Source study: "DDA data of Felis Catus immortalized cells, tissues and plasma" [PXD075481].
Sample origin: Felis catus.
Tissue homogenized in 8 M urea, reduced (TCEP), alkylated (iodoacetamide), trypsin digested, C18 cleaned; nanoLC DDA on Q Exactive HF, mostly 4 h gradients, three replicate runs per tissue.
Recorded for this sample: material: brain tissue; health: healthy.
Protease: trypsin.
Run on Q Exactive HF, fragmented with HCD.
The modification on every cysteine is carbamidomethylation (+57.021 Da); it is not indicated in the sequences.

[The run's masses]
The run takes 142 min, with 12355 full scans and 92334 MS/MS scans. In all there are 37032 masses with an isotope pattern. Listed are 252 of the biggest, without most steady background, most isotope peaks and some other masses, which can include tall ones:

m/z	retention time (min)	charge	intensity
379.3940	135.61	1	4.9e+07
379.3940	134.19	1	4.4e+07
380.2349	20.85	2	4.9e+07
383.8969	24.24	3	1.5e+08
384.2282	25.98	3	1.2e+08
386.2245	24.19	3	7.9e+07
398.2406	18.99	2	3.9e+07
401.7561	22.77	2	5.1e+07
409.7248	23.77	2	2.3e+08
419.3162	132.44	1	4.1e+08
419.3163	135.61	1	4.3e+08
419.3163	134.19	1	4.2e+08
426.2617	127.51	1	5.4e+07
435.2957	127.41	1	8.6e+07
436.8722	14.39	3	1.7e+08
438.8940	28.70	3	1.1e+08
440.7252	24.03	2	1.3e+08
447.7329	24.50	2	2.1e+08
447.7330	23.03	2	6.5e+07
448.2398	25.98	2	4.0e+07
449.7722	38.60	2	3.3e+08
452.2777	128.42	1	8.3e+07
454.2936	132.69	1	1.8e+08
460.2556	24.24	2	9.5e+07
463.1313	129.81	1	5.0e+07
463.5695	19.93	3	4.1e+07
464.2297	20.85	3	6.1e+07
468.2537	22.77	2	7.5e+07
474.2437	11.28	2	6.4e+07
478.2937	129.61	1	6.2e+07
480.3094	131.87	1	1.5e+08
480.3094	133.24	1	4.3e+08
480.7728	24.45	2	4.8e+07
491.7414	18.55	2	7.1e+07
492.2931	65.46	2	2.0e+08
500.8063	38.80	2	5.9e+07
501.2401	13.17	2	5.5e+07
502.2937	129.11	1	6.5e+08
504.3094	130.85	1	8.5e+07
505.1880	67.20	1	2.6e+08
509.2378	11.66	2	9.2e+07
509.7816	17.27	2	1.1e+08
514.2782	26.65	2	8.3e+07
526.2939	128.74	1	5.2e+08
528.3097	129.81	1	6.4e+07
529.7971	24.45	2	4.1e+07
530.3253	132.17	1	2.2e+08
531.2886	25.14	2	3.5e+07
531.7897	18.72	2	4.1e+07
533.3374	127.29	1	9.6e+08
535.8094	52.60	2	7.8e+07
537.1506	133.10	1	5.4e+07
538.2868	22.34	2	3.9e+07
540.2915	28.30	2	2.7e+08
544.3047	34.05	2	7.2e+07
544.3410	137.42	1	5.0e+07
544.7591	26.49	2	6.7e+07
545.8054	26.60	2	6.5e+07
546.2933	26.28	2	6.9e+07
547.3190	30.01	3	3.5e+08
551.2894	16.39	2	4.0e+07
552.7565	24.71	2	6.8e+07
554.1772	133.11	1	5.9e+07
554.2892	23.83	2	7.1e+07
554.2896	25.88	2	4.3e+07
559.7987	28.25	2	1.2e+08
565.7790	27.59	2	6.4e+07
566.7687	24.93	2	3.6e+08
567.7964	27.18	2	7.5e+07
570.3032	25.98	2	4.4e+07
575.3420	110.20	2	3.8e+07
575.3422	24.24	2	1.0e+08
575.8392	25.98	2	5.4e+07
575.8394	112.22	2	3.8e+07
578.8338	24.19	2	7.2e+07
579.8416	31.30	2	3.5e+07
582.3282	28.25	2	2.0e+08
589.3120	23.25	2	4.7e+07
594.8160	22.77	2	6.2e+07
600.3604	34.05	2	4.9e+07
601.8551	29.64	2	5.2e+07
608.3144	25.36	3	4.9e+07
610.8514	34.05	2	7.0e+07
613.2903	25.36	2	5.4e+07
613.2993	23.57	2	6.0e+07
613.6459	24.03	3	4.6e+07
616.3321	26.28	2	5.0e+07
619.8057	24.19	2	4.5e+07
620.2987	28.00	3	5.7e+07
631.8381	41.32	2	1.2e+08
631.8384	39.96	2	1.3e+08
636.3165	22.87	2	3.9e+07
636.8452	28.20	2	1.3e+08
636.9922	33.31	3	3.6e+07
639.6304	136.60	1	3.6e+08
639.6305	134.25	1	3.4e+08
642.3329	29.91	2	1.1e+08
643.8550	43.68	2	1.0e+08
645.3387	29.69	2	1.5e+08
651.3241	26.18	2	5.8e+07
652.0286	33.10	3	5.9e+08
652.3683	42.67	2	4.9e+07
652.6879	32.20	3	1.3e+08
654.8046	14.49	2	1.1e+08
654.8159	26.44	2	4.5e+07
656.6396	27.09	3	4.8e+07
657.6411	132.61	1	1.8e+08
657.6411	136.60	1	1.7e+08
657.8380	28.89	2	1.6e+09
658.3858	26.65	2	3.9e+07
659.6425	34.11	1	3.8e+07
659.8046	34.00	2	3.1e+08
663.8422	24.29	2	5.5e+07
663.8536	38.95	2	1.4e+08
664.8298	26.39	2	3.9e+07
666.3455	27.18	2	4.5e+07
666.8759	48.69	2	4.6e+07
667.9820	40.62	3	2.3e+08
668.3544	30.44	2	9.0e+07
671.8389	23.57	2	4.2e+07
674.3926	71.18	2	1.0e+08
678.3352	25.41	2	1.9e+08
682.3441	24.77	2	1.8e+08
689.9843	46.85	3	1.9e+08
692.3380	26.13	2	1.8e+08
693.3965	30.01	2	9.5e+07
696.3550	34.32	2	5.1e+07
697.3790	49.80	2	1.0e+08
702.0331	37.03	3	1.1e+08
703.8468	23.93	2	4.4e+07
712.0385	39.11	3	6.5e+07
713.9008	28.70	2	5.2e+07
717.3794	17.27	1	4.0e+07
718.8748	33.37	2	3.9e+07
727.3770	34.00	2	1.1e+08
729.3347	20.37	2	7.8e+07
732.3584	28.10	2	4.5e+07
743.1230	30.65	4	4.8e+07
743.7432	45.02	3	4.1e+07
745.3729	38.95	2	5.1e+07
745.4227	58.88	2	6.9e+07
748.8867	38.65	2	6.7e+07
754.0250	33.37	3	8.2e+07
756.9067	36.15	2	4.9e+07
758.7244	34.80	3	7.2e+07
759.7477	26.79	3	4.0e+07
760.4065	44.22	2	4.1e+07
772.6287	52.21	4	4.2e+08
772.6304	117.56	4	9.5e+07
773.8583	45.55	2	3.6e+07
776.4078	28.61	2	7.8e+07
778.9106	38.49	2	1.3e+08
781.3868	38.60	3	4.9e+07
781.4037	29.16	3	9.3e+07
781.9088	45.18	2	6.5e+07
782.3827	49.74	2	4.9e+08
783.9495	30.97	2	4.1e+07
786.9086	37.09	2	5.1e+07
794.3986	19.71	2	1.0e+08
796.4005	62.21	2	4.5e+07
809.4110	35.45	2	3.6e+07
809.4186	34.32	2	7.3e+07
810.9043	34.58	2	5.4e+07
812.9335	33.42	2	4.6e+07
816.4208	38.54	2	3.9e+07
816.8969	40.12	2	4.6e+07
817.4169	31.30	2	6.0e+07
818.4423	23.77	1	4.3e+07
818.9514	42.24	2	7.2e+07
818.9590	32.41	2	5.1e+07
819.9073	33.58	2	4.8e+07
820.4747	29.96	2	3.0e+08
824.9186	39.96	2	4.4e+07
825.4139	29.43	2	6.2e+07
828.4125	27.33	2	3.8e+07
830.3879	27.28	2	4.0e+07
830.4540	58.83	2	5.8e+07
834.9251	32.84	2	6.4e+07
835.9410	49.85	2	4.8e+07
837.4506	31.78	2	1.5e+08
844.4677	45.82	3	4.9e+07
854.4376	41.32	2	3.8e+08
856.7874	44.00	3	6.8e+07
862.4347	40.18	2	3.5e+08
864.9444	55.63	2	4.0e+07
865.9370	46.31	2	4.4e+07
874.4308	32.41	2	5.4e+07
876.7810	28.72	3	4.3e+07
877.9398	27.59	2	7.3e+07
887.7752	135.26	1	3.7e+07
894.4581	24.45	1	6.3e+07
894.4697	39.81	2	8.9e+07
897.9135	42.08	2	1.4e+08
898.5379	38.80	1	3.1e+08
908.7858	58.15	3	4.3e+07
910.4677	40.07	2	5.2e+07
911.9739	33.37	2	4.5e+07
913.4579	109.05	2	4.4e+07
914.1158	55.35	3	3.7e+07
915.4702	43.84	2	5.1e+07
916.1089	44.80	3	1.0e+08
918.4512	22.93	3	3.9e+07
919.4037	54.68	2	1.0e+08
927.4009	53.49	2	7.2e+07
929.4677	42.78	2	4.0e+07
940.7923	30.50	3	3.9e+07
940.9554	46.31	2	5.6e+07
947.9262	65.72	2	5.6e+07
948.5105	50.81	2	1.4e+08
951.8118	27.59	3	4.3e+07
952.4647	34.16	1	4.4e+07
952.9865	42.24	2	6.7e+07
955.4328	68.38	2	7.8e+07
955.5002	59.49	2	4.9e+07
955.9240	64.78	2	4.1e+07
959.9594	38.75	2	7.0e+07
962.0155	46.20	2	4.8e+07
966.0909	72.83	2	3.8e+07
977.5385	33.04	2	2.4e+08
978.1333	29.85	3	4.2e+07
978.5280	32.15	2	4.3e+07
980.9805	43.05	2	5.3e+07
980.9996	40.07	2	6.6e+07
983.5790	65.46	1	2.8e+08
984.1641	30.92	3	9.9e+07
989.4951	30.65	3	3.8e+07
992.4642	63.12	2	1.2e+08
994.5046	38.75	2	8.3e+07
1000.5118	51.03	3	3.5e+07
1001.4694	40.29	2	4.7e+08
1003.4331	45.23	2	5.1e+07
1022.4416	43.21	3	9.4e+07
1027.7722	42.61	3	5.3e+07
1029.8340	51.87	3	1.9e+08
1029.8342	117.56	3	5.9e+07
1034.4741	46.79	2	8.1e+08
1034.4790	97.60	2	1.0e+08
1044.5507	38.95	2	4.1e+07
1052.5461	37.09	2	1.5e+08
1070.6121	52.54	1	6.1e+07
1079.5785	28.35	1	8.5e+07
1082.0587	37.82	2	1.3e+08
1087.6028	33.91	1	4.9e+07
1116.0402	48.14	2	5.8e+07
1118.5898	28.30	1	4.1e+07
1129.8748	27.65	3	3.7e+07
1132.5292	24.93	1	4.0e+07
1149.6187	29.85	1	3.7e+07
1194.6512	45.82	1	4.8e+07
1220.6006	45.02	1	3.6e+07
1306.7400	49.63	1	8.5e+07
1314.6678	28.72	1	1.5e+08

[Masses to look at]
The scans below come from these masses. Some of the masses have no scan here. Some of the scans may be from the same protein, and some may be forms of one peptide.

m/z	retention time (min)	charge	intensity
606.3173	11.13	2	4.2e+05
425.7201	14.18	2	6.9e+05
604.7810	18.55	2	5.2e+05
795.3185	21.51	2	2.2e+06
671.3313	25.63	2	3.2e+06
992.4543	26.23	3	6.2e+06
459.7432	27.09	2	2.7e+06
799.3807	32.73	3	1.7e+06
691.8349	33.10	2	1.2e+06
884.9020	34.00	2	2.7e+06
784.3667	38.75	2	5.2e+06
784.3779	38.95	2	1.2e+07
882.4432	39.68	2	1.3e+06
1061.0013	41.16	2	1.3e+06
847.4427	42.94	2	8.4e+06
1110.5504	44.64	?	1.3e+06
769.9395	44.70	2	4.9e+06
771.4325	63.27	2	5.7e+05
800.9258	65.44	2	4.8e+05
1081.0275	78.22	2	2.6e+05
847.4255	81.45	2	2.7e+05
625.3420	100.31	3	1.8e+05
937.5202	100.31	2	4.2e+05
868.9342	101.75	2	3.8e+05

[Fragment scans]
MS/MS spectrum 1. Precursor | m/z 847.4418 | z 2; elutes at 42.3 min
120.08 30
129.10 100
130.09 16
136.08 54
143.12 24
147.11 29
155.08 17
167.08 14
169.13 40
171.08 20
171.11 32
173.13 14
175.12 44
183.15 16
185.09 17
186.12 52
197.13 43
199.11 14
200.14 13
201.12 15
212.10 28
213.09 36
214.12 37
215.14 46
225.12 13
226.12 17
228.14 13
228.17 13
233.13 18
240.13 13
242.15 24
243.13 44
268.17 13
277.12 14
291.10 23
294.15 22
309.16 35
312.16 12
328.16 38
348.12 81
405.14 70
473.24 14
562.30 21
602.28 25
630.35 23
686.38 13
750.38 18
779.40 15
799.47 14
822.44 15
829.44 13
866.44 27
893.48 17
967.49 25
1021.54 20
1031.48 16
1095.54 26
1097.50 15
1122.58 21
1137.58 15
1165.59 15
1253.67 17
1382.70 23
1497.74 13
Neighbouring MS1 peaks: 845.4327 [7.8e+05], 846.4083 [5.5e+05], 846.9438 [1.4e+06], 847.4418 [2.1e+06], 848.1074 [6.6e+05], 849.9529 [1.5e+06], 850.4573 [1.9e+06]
Candidate peptides:
1) VPDPYTQAFLTQASR - 0.99
Matched peaks:
ion	m/z
Imm-F	120.08
Imm-Y	136.08
a2	169.13
y1	175.12
b2	197.13
b3-H2O	294.15
b3	312.16
y5	562.30
y7	822.44
y8	893.48
y9	1021.54
y10	1122.58
y12	1382.70
y13	1497.74

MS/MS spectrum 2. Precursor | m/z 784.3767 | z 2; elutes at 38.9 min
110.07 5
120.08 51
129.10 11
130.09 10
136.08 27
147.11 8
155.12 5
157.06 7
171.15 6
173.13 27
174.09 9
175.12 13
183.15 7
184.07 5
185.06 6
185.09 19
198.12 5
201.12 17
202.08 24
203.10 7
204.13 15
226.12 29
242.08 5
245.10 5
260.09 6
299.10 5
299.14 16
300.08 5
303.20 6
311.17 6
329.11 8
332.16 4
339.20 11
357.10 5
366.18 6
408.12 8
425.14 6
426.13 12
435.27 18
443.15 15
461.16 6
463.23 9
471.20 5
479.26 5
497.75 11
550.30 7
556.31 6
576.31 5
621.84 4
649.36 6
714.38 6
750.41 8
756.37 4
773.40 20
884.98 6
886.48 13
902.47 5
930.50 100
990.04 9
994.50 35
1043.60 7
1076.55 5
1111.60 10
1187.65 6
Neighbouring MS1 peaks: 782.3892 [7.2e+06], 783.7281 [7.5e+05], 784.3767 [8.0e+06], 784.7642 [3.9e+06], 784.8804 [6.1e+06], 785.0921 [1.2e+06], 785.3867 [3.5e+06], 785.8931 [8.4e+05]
Candidate peptides:
1) NSDGSIPM(ox)TVDFIR - 0.99
Matched peaks:
ion	m/z
Imm-F	120.08
a2	174.09
y1	175.12
b2-H2O	184.07
b2-NH3	185.06
b2	202.08
SDG-H2O internal	242.08
SDG internal	260.09
b3-H2O	299.10
b3-NH3	300.08
b4-NH3	357.10
y3	435.27
b5-H2O	443.15
b5	461.16
y8++	497.75
y4	550.30
y5	649.36
y6	750.41
y8-CH4SO	930.50
y8	994.50
y11-CH4SO	1187.65

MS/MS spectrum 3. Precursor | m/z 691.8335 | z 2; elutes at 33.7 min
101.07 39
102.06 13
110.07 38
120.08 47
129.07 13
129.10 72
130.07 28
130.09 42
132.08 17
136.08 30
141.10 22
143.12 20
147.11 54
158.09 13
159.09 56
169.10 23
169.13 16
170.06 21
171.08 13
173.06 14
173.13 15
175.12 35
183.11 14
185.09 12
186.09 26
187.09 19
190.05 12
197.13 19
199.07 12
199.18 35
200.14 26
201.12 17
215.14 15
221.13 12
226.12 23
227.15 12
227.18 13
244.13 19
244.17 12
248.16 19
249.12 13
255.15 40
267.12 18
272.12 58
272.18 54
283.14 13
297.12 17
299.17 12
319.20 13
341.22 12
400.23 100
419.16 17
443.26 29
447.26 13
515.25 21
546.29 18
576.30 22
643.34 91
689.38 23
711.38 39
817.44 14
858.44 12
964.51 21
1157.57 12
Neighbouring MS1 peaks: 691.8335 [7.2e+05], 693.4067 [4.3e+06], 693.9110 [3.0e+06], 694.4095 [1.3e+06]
Candidate peptides:
1) DGVM(ox)FQIEQATK - 0.99
Matched peaks:
ion	m/z
Imm-Q	101.07
Imm-E	102.06
Imm-F	120.08
y1-H2O	129.10
y1-NH3	130.09
y1	147.11
b2	173.06
a3	244.13
y2	248.16
b3	272.12
y3	319.20
b4	419.16
y4	447.26
y5	576.30
y6	689.38
y7	817.44
y8	964.51
Probably co-isolated: LINANFPVDPQR [z=2] - y1 175.12, b2 227.18, b3 341.22, y3 400.23, y6 711.38, y10 1157.57

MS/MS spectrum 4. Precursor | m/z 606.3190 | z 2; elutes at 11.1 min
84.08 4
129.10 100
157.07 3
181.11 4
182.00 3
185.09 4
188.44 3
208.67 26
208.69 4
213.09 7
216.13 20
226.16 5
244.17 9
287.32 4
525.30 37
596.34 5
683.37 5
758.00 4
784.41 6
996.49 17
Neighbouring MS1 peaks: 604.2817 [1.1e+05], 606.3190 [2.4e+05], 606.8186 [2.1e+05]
Candidate peptides:
1) SKPDTSAPPSPK - 0.99
Matched peaks:
ion	m/z
Imm-K-NH3	84.08
y1-H2O	129.10
b2	216.13
y2-H2O	226.16
y2	244.17
y5	525.30
y6	596.34
y7	683.37
y8	784.41
y10	996.49

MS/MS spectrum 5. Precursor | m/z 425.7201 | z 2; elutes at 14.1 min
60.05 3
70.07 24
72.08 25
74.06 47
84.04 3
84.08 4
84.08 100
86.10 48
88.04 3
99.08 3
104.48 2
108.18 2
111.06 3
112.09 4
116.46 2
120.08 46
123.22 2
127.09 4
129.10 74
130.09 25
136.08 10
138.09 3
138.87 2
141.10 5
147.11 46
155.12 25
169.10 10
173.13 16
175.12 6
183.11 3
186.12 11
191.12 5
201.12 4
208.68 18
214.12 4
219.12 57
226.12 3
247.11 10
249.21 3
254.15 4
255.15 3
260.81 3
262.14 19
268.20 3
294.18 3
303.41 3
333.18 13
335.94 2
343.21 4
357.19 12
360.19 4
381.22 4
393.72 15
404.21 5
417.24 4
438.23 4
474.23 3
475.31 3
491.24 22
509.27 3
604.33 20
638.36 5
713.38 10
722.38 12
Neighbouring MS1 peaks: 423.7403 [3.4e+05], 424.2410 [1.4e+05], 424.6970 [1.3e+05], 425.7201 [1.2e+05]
Candidate peptides:
1) M(ox)VLSAADK - 0.99
Matched peaks:
ion	m/z
Imm-S	60.05
Imm-V	72.08
Imm-K-NH3	84.08
Imm-L/I	86.10
Imm-D	88.04
y1-H2O	129.10
y1-NH3	130.09
y1	147.11
b2-CH4SO	183.11
a2	219.12
b2	247.11
y2	262.14
y3	333.18
b3	360.19
precursor-CH4SO++	393.72
y4	404.21
y5	491.24
y6	604.33

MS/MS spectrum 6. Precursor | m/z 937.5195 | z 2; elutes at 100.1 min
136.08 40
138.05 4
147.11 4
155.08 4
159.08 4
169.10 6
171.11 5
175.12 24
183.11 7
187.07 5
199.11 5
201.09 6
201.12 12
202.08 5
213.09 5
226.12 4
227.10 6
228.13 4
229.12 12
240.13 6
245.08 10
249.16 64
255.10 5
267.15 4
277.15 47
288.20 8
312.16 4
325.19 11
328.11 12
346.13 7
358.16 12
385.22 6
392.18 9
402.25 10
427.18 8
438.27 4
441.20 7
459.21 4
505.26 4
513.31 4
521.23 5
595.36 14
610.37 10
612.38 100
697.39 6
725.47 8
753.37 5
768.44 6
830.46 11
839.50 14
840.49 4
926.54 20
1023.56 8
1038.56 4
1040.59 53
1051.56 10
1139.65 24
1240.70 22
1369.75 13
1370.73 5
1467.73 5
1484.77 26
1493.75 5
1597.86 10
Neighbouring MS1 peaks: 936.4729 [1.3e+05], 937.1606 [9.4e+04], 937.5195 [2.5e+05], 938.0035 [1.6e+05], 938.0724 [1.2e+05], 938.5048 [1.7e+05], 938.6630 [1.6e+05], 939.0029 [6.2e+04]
Candidate peptides:
1) LYIDETVNSNIPINLR - 0.99
Matched peaks:
ion	m/z
Imm-Y	136.08
y1	175.12
TV-H2O internal	183.11
TV internal	201.12
NS internal	202.08
NI internal	228.13
ID internal	229.12
DE internal	245.08
a2	249.16
b2	277.15
y2	288.20
NIP internal	325.19
IDE internal	358.16
y3-NH3	385.22
YID internal	392.18
y3	402.25
NIPI internal	438.27
IDET internal	459.21
b4	505.26
YIDE internal	521.23
y5-NH3	595.36
y5	612.38
y6	725.47
y7	839.50
y8	926.54
y9-NH3	1023.56
y9	1040.59
y10	1139.65
y11	1240.70
y12	1369.75
y13-NH3	1467.73
y13	1484.77
y14	1597.86

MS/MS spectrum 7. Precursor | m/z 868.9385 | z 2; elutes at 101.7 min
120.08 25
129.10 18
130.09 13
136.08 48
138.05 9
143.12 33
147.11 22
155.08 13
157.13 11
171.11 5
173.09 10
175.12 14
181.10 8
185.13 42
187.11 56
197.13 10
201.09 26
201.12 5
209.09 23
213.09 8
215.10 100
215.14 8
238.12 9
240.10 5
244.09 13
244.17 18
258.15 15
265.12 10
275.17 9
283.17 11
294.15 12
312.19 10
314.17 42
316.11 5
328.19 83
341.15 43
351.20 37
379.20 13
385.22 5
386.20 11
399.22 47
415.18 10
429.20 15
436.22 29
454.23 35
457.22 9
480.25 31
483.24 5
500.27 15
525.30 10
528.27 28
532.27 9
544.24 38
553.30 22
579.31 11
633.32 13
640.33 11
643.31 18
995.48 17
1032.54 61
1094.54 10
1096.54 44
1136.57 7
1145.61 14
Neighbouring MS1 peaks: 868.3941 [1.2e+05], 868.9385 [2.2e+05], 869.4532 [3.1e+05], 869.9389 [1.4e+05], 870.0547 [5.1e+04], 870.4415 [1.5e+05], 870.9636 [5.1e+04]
Candidate peptides:
1) DVLAEIPDQLVSYM(ox)K - 0.99
Matched peaks:
ion	m/z
y1-H2O	129.10
y1-NH3	130.09
Imm-Y	136.08
y1	147.11
a2	187.11
b2	215.10
y2	294.15
LAE internal	314.17
b3	328.19
PDQ internal	341.15
b4	399.22
IPDQ internal	454.23
y4-CH4SO	480.25
a5	500.27
b5	528.27
y4	544.24
PDQLV internal	553.30
y5-CH4SO	579.31
y5	643.31
y9-CH4SO	1032.54
y9	1096.54
y10-CH4SO	1145.61

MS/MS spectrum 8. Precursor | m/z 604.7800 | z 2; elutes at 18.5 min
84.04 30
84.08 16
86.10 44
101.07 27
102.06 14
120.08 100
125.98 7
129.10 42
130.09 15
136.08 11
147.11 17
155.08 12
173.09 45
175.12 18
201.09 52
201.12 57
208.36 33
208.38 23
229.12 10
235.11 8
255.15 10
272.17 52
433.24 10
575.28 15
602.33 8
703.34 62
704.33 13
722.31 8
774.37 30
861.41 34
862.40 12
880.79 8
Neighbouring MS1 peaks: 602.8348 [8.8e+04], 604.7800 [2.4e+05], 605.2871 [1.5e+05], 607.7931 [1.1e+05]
Candidate peptides:
1) AEFSAGASSEPR - 0.99
Matched peaks:
ion	m/z
Imm-E-H2O	84.04
Imm-E	102.06
Imm-F	120.08
a2	173.09
y1	175.12
b2	201.09
FS internal	235.11
y2-NH3	255.15
y2	272.17
y5	575.28
y7	703.34
y8	774.37
y9	861.41

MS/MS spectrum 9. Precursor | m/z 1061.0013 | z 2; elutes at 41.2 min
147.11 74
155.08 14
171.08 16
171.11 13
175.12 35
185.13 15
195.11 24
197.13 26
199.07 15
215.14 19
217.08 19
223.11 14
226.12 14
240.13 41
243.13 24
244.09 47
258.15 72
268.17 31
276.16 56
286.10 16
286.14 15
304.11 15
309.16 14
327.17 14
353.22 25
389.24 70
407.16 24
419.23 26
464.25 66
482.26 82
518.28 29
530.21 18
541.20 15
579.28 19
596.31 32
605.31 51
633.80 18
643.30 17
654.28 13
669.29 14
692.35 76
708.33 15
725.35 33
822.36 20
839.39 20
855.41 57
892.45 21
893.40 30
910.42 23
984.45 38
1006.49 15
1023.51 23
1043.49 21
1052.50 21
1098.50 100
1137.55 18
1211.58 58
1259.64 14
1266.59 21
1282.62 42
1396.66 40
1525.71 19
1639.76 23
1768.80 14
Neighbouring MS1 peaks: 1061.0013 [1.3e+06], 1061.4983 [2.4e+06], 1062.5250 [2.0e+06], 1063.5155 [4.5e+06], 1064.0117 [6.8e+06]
Candidate peptides:
1) (pyro)-QIKENENAINEYSSELEK - 0.95
Matched peaks:
ion	m/z
y1	147.11
AI internal	185.13
a2	197.13
SE-H2O internal	199.07
EL-CO internal	215.14
SE internal	217.08
EL internal	243.13
EN internal	244.09
y2-H2O	258.15
y2	276.16
SSE-H2O internal	286.10
SSE internal	304.11
b3	353.22
y3	389.24
NEY internal	407.16
b4-H2O	464.25
b4	482.26
y4	518.28
b5-NH3	579.28
b5	596.31
y5	605.31
b11++	633.80
y6	692.35
b6-NH3	708.33
b6	725.35
b7-NH3	822.36
b7	839.39
y7	855.41
b8-NH3	893.40
b8	910.42
y8	984.45
b9-NH3	1006.49
b9	1023.51
precursor-NH3++	1052.50
y9	1098.50
b10	1137.55
y10	1211.58
b11	1266.59
y11	1282.62
y12	1396.66
y13	1525.71
y14	1639.76
y15	1768.80

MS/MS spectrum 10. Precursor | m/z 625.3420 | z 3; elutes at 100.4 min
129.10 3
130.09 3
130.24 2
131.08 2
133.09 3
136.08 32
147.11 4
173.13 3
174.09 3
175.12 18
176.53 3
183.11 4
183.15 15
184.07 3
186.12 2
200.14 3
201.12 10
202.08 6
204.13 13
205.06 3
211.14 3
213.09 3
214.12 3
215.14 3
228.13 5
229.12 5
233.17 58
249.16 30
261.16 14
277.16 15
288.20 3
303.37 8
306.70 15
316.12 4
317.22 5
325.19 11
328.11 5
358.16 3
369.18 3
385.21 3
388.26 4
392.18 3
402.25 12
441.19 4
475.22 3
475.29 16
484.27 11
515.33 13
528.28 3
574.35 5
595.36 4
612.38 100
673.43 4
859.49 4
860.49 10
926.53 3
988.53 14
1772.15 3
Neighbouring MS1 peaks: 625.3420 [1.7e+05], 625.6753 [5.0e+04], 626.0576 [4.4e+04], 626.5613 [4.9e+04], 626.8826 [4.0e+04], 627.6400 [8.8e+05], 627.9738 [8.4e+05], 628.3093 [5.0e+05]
Same neutral mass as scan 6, in a different charge state and at about the same time. Shared peaks include scan 6's b2, y1, y2, y3 and y5.
Candidate peptides:
1) LYIDETVNSNIPINLR - 0.90
Matched peaks:
ion	m/z
Imm-Y	136.08
TV-CO internal	173.13
NS-CO internal	174.09
y1	175.12
TV-H2O internal	183.11
IP-CO internal	183.15
NS-H2O internal	184.07
VN-CO internal	186.12
NI-CO internal	200.14
TV internal	201.12
NS internal	202.08
IP internal	211.14
VN internal	214.12
NI internal	228.13
ID internal	229.12
a2	249.16
b2	277.16
y2	288.20
y5++	306.70
NIP internal	325.19
IDE internal	358.16
y3	402.25
y4	515.33
y5-NH3	595.36
y5	612.38

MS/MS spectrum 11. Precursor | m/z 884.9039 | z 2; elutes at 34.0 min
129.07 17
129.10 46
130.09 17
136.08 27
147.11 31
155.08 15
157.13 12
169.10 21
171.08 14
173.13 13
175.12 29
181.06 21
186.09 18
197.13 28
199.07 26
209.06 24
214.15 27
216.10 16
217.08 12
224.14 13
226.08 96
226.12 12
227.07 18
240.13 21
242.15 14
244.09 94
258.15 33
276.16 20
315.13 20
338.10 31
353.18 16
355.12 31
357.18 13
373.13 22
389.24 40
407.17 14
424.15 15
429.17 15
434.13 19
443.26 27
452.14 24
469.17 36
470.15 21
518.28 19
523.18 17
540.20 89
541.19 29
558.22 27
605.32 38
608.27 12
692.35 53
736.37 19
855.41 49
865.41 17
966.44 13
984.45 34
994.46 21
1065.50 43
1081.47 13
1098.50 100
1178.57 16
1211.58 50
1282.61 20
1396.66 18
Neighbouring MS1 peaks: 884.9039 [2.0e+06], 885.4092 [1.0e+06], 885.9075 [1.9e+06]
Against scan 9, the neutral mass is about 352.19 Da lighter. The peaks in common include scan 9's y5, y6, y7, y8, y9, y10, y11 and y12. Moved by the same mass: that scan's b8 to 558.22 (b5 here).
Candidate peptides:
1) ENENAINEYSSELEK - 0.99
Matched peaks:
ion	m/z
y1-H2O	129.10
y1-NH3	130.09
Imm-Y	136.08
y1	147.11
NA internal	186.09
SE-H2O internal	199.07
a2	216.10
SE internal	217.08
b2-H2O	226.08
b2-NH3	227.07
b2	244.09
y2-H2O	258.15
y2	276.16
ENA internal	315.13
b3-H2O	355.12
b3	373.13
y3	389.24
NENA internal	429.17
b4-H2O	469.17
b4-NH3	470.15
y4	518.28
b5-H2O	540.20
b5-NH3	541.19
b5	558.22
y5	605.32
y6	692.35
y7	855.41
y8-H2O	966.44
y8	984.45
y9-NH3	1081.47
y9	1098.50
y10	1211.58
y11	1282.61
y12	1396.66

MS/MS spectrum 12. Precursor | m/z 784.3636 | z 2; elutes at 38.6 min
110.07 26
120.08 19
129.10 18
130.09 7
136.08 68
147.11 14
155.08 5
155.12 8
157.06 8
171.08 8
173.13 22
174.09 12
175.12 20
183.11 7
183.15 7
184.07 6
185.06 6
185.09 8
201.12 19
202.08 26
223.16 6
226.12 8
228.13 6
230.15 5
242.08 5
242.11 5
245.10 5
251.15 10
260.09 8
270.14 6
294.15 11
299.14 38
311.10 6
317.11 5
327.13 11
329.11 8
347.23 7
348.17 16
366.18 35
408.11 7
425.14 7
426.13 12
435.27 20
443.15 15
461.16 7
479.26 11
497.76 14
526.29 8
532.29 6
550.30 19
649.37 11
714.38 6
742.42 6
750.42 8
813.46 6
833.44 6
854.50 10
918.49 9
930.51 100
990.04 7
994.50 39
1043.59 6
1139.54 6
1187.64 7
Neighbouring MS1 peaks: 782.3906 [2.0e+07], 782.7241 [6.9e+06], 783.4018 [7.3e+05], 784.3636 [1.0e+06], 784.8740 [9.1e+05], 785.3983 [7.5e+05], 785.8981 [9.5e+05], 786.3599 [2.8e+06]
Same precursor as scan 2 and at about the same time. The peaks in common include that scan's b5, y1, y3, y4, y5, y6, y8 and y8++.
Candidate peptides:
1) NSDGSIPM(ox)TVDFIR - 0.99
Matched peaks:
ion	m/z
Imm-F	120.08
a2	174.09
y1	175.12
b2-H2O	184.07
b2-NH3	185.06
b2	202.08
SDG-H2O internal	242.08
SDG internal	260.09
b3	317.11
y3	435.27
b5-H2O	443.15
b5	461.16
y8++	497.76
y4-H2O	532.29
y4	550.30
y5	649.37
y6	750.42
y8-CH4SO	930.51
y8	994.50
y9-CH4SO	1043.59
y11-CH4SO	1187.64

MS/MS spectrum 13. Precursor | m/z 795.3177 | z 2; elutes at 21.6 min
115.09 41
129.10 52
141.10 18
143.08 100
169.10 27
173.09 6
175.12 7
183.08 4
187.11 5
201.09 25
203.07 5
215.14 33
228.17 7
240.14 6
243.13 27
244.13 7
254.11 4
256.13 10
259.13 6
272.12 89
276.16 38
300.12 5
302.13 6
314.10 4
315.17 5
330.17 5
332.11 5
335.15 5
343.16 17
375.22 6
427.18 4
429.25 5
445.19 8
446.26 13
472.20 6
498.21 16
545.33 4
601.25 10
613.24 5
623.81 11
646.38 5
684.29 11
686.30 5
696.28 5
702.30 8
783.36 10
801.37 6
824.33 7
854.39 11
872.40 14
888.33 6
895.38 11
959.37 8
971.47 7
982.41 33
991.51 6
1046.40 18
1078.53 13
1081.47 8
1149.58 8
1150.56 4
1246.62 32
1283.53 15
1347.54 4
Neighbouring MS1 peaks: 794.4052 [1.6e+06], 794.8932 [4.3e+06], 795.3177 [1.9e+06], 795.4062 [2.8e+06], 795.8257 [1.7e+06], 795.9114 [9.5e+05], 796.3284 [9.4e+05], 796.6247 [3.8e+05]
Candidate peptides:
1) LESDVSAQM(ox)DYCR - 0.90
Matched peaks:
ion	m/z
y1	175.12
a2	215.14
b2	243.13
b3	330.17
y2	335.15
b4-H2O	427.18
b4	445.19
y3	498.21
y4	613.24
y5-CH4SO	696.28
y6-CH4SO	824.33
y6	888.33
y7-CH4SO	895.38
y7	959.37
y8-CH4SO	982.41
y8	1046.40
y9-CH4SO	1081.47
y11-CH4SO	1283.53
y11	1347.54
Probably co-isolated: AAEAPASSEQTVAVKE [z=2] - b2 143.08, b3 272.12, y2 276.16, b4 343.16, y3 375.22, y4 446.26, y5 545.33, y6 646.38

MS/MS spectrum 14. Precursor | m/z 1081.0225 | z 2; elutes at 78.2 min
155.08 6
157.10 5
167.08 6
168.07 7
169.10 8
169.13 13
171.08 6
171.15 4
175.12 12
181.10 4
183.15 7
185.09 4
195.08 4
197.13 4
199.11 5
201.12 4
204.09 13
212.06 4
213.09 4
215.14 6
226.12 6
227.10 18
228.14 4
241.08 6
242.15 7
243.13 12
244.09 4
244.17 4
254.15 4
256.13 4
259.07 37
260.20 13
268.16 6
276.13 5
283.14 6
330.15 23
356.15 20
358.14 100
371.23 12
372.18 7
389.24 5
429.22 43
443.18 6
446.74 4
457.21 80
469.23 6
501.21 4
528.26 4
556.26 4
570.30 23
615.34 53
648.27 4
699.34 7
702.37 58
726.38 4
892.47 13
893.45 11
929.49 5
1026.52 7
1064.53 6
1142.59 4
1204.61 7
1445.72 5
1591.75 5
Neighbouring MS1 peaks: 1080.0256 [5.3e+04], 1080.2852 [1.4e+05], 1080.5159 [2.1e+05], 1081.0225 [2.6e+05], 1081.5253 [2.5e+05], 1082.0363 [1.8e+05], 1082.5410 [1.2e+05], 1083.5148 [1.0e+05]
Candidate peptides:
1) (pyro)-QM(ox)VVLEEEFQNISPEELK - 0.99
Matched peaks:
ion	m/z
SP-CO internal	157.10
SP-H2O internal	167.08
SP internal	185.09
b2-CH4SO	195.08
PE-CO internal	199.11
IS internal	201.12
LE-CO internal	215.14
PE internal	227.10
NI internal	228.14
LE internal	243.13
b2	259.07
y2	260.20
FQ internal	276.13
a3	330.15
PEE internal	356.15
b3	358.14
y3-H2O	371.23
y3	389.24
a4	429.22
SPEE internal	443.18
b4	457.21
PEEL internal	469.23
b5	570.30
y5	615.34
b6	699.34
y6	702.37
y15-H2O++	893.45
y8	929.49
y10	1204.61
y13	1591.75

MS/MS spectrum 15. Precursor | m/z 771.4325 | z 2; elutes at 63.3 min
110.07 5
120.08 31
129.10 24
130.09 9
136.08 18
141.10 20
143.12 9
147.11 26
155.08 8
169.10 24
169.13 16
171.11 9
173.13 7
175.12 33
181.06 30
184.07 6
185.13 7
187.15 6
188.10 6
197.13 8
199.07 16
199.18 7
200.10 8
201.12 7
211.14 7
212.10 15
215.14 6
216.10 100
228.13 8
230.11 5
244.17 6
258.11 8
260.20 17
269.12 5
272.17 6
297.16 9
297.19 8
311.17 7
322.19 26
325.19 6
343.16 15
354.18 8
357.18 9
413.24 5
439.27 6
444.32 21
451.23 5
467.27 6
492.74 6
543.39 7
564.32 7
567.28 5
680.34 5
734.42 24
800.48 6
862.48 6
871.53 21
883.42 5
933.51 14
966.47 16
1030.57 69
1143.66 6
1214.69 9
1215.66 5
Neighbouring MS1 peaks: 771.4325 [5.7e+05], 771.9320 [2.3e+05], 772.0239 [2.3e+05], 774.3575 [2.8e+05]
Candidate peptides:
1) SQLDNLAQEVALLK - 0.99
Matched peaks:
ion	m/z
y1-H2O	129.10
y1-NH3	130.09
y1	147.11
a2	188.10
b2-NH3	199.07
b2	216.10
y2	260.20
b3-H2O	311.17
LDN internal	343.16
QLD internal	357.18
EVAL internal	413.24
y4	444.32
y5	543.39
y7	800.48
y8	871.53

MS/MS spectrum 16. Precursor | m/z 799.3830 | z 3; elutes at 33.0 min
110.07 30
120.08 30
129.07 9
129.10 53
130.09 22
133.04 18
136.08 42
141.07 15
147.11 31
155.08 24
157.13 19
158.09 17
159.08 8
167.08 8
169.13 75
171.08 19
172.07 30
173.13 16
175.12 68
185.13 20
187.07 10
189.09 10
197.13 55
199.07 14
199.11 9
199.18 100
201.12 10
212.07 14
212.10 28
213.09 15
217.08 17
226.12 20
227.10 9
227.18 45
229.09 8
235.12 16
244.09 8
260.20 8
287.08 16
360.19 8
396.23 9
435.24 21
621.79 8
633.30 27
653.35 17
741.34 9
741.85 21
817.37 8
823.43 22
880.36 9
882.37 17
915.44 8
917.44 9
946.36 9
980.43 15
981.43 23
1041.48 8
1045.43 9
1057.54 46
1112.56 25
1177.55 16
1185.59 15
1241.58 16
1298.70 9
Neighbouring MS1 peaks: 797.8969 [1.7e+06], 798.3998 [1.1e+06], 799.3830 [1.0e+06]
Candidate peptides:
1) NGGETSEM(ox)YLIQPHSSITPYR - 0.90
Matched peaks:
ion	m/z
Imm-H	110.07
Imm-Y	136.08
y1-NH3	158.09
b2	172.07
y1	175.12
b3-NH3	212.07
b3	229.09
GGE internal	244.09
y6-NH3++	360.19
y3	435.24
y7	823.43
y15-NH3++	917.44
y9	1057.54
y11	1298.70

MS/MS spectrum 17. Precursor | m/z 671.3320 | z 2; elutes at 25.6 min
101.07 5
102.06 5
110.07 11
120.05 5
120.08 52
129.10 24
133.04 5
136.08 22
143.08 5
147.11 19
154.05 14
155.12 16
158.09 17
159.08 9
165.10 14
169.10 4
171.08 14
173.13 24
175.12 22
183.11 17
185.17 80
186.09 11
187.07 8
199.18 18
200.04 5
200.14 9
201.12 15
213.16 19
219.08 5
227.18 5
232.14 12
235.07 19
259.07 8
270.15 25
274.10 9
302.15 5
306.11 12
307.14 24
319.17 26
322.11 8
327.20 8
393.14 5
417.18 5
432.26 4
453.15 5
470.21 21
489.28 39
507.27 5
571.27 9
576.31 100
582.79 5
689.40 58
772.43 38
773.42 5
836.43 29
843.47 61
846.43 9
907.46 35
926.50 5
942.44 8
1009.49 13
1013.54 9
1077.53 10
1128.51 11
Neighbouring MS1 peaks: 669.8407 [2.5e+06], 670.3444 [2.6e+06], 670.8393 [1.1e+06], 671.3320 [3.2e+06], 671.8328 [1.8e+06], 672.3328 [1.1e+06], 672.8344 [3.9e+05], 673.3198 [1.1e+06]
Candidate peptides:
1) LSSM(ox)AM(ox)ISGLSGR - 0.99
Matched peaks:
ion	m/z
y1-NH3	158.09
a2	173.13
y1	175.12
b2-H2O	183.11
b2	201.12
y2	232.14
b3-H2O	270.15
y3-NH3	302.15
SM(ox)A internal	306.11
y3	319.17
SSM(ox) internal	322.11
SSM(ox)A internal	393.14
b4-H2O	417.18
y4	432.26
SM(ox)AM(ox) internal	453.15
y5	489.28
y11++	571.27
y6	576.31
y7	689.40
y8-CH4SO	772.43
y8	836.43
y9-CH4SO	843.47
y9	907.46
y11-CH4SO	1077.53

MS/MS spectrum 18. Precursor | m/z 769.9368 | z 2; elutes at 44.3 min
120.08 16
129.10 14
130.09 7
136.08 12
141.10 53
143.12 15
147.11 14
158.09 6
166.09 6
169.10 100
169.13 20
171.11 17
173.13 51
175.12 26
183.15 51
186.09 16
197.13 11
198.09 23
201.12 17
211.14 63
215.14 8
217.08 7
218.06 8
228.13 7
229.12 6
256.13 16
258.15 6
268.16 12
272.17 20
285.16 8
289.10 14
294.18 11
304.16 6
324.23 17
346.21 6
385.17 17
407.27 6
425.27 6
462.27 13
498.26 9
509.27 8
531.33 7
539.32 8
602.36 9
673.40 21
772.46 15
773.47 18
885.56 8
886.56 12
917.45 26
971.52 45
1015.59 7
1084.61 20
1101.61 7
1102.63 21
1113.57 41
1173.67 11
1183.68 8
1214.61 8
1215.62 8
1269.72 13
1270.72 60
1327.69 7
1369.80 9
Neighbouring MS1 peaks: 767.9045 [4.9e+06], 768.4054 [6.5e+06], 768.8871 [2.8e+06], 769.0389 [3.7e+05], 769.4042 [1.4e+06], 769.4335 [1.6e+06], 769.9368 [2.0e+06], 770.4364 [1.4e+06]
Candidate peptides:
1) GIGQVLPTQLVEER - 0.90
Matched peaks:
ion	m/z
a2	143.12
y1-NH3	158.09
b2	171.11
y1	175.12
b3	228.13
y2	304.16
y8	971.52
y9	1084.61
y10	1183.68
Probably co-isolated: APVPASELVAAGVLSR [z=2] - b2 169.10, b3 268.16, y5 531.33, y6 602.36, y7 673.40, y8 772.46, y9 885.56, y13 1269.72

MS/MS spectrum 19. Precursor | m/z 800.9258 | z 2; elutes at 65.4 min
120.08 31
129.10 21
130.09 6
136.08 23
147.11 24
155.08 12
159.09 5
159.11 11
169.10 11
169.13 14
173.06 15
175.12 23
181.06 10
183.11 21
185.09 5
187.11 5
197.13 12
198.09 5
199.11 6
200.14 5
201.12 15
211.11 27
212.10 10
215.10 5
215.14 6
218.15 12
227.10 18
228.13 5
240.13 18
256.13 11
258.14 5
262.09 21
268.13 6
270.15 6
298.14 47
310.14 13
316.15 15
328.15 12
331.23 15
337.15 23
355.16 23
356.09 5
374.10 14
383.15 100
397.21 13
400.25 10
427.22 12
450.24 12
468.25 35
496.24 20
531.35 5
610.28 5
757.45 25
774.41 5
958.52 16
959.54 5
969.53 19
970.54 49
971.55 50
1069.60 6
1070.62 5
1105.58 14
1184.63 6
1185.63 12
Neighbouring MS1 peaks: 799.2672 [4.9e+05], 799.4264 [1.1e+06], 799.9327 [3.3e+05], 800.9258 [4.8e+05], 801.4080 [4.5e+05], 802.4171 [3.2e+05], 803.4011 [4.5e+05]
Candidate peptides:
1) (pyro)-QVGDIFSNPETVLAK - 0.99
Matched peaks:
ion	m/z
Imm-F	120.08
y1-H2O	129.10
y1-NH3	130.09
y1	147.11
a2	183.11
y2-H2O	200.14
y2-NH3	201.12
b2	211.11
y2	218.15
a3	240.13
b3	268.13
PET-H2O internal	310.14
PET internal	328.15
y3	331.23
a4	355.16
b4	383.15
PETV internal	427.22
a5	468.25
b5	496.24
y5	531.35
y7	757.45
y9	958.52
y10	1105.58

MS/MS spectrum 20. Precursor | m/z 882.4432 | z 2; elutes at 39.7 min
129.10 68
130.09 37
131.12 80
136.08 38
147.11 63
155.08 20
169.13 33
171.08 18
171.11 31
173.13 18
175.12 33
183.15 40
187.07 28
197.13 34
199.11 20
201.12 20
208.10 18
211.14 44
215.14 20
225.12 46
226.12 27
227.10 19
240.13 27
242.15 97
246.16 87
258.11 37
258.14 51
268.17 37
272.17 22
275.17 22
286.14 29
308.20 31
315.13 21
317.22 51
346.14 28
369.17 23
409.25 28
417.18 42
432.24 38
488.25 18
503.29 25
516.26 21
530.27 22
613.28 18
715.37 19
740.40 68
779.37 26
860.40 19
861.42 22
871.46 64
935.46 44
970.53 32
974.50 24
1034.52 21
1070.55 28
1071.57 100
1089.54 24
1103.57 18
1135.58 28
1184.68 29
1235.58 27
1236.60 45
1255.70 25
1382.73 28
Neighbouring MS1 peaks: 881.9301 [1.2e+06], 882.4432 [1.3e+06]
Candidate peptides:
1) VPTM(ox)ALTVGVGTLM(ox)DAR - 0.99
Matched peaks:
ion	m/z
a2	169.13
y1	175.12
b2	197.13
y2	246.16
y7-CH4SO	715.37
y7	779.37
y8-NH3	861.42
y9-CH4SO	871.46
y9	935.46
y10-CH4SO	970.53
y10	1034.52
y11	1135.58
y13-CH4SO	1255.70

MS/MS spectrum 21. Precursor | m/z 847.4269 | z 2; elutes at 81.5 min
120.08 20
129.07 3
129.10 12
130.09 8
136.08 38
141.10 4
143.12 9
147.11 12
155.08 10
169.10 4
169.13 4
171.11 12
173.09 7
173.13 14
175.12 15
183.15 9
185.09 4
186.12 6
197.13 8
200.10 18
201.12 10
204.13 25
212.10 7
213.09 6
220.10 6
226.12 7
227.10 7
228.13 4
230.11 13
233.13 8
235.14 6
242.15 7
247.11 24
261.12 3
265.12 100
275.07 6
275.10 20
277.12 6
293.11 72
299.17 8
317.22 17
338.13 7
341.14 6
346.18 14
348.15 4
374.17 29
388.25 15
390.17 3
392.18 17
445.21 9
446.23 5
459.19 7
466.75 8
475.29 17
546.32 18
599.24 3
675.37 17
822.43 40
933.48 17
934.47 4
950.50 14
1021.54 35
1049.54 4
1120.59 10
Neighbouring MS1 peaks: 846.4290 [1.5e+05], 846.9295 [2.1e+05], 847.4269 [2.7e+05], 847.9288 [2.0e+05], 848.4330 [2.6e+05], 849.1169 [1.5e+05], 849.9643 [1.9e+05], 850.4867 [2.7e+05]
Candidate peptides:
1) VPDPYTQAFLTQASR - 0.45
2) VPDPYTAQFLTQASR - 0.20
3) other - 0.35
The peaks leave doubt about the order of one residue pair.
Matched peaks under the best match:
ion	m/z
Imm-F	120.08
Imm-Y	136.08
a2	169.13
y1	175.12
b2	197.13
y6	675.37
y7	822.43
y9	1021.54

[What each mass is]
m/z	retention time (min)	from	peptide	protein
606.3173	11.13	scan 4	SKPDTSAPPSPK	CANX
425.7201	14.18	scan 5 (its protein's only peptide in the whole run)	M(ox)VLSAADK	HBQ1 (or a close relative) (rests on one peptide)
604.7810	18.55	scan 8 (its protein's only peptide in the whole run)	AEFSAGASSEPR	ARL6IP6 (rests on one peptide)
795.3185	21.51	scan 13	LESDVSAQM(ox)DYCR	FGB
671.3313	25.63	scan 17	LSSM(ox)AM(ox)ISGLSGR	MYLK
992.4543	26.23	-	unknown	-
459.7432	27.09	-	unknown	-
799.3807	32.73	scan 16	NGGETSEM(ox)YLIQPHSSITPYR	FGB
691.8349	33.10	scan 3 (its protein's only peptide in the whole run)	DGVM(ox)FQIEQATK	EPDR1 (rests on one peptide)
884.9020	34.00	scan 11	ENENAINEYSSELEK	FGB
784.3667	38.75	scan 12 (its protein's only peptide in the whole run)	NSDGSIPM(ox)TVDFIR	HPRT1 (rests on one peptide)
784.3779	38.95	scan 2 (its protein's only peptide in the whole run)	NSDGSIPM(ox)TVDFIR	HPRT1 (rests on one peptide)
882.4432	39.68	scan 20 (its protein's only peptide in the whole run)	VPTM(ox)ALTVGVGTLM(ox)DAR	GNPDA1 (rests on one peptide)
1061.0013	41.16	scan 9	(pyro)-QIKENENAINEYSSELEK	FGB
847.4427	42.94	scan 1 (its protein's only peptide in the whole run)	VPDPYTQAFLTQASR	MRC2 (rests on one peptide)
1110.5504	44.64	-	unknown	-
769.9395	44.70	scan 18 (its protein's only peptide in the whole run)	GIGQVLPTQLVEER	PTK2 (rests on one peptide)
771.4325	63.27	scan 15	SQLDNLAQEVALLK	CLEC3B
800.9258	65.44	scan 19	(pyro)-QVGDIFSNPETVLAK	EXOC5
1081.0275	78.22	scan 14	(pyro)-QM(ox)VVLEEEFQNISPEELK	POLR2E
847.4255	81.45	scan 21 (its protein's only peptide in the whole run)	VPDPYTQAFLTQASR (only a guess)	MRC2, if the peptide is right (rests on one peptide)
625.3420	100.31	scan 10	LYIDETVNSNIPINLR	FGB
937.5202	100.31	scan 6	LYIDETVNSNIPINLR	FGB
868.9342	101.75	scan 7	DVLAEIPDQLVSYM(ox)K	CPNE5

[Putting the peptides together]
- Scans 6, 9, 10, 11, 13 and 16: 5 peptides of Fibrinogen beta chain (FGB, A0ABI7Z0Z5). These scans cover residues 201-218, 221-236, 252-264 and 287-307 of its 531 residues.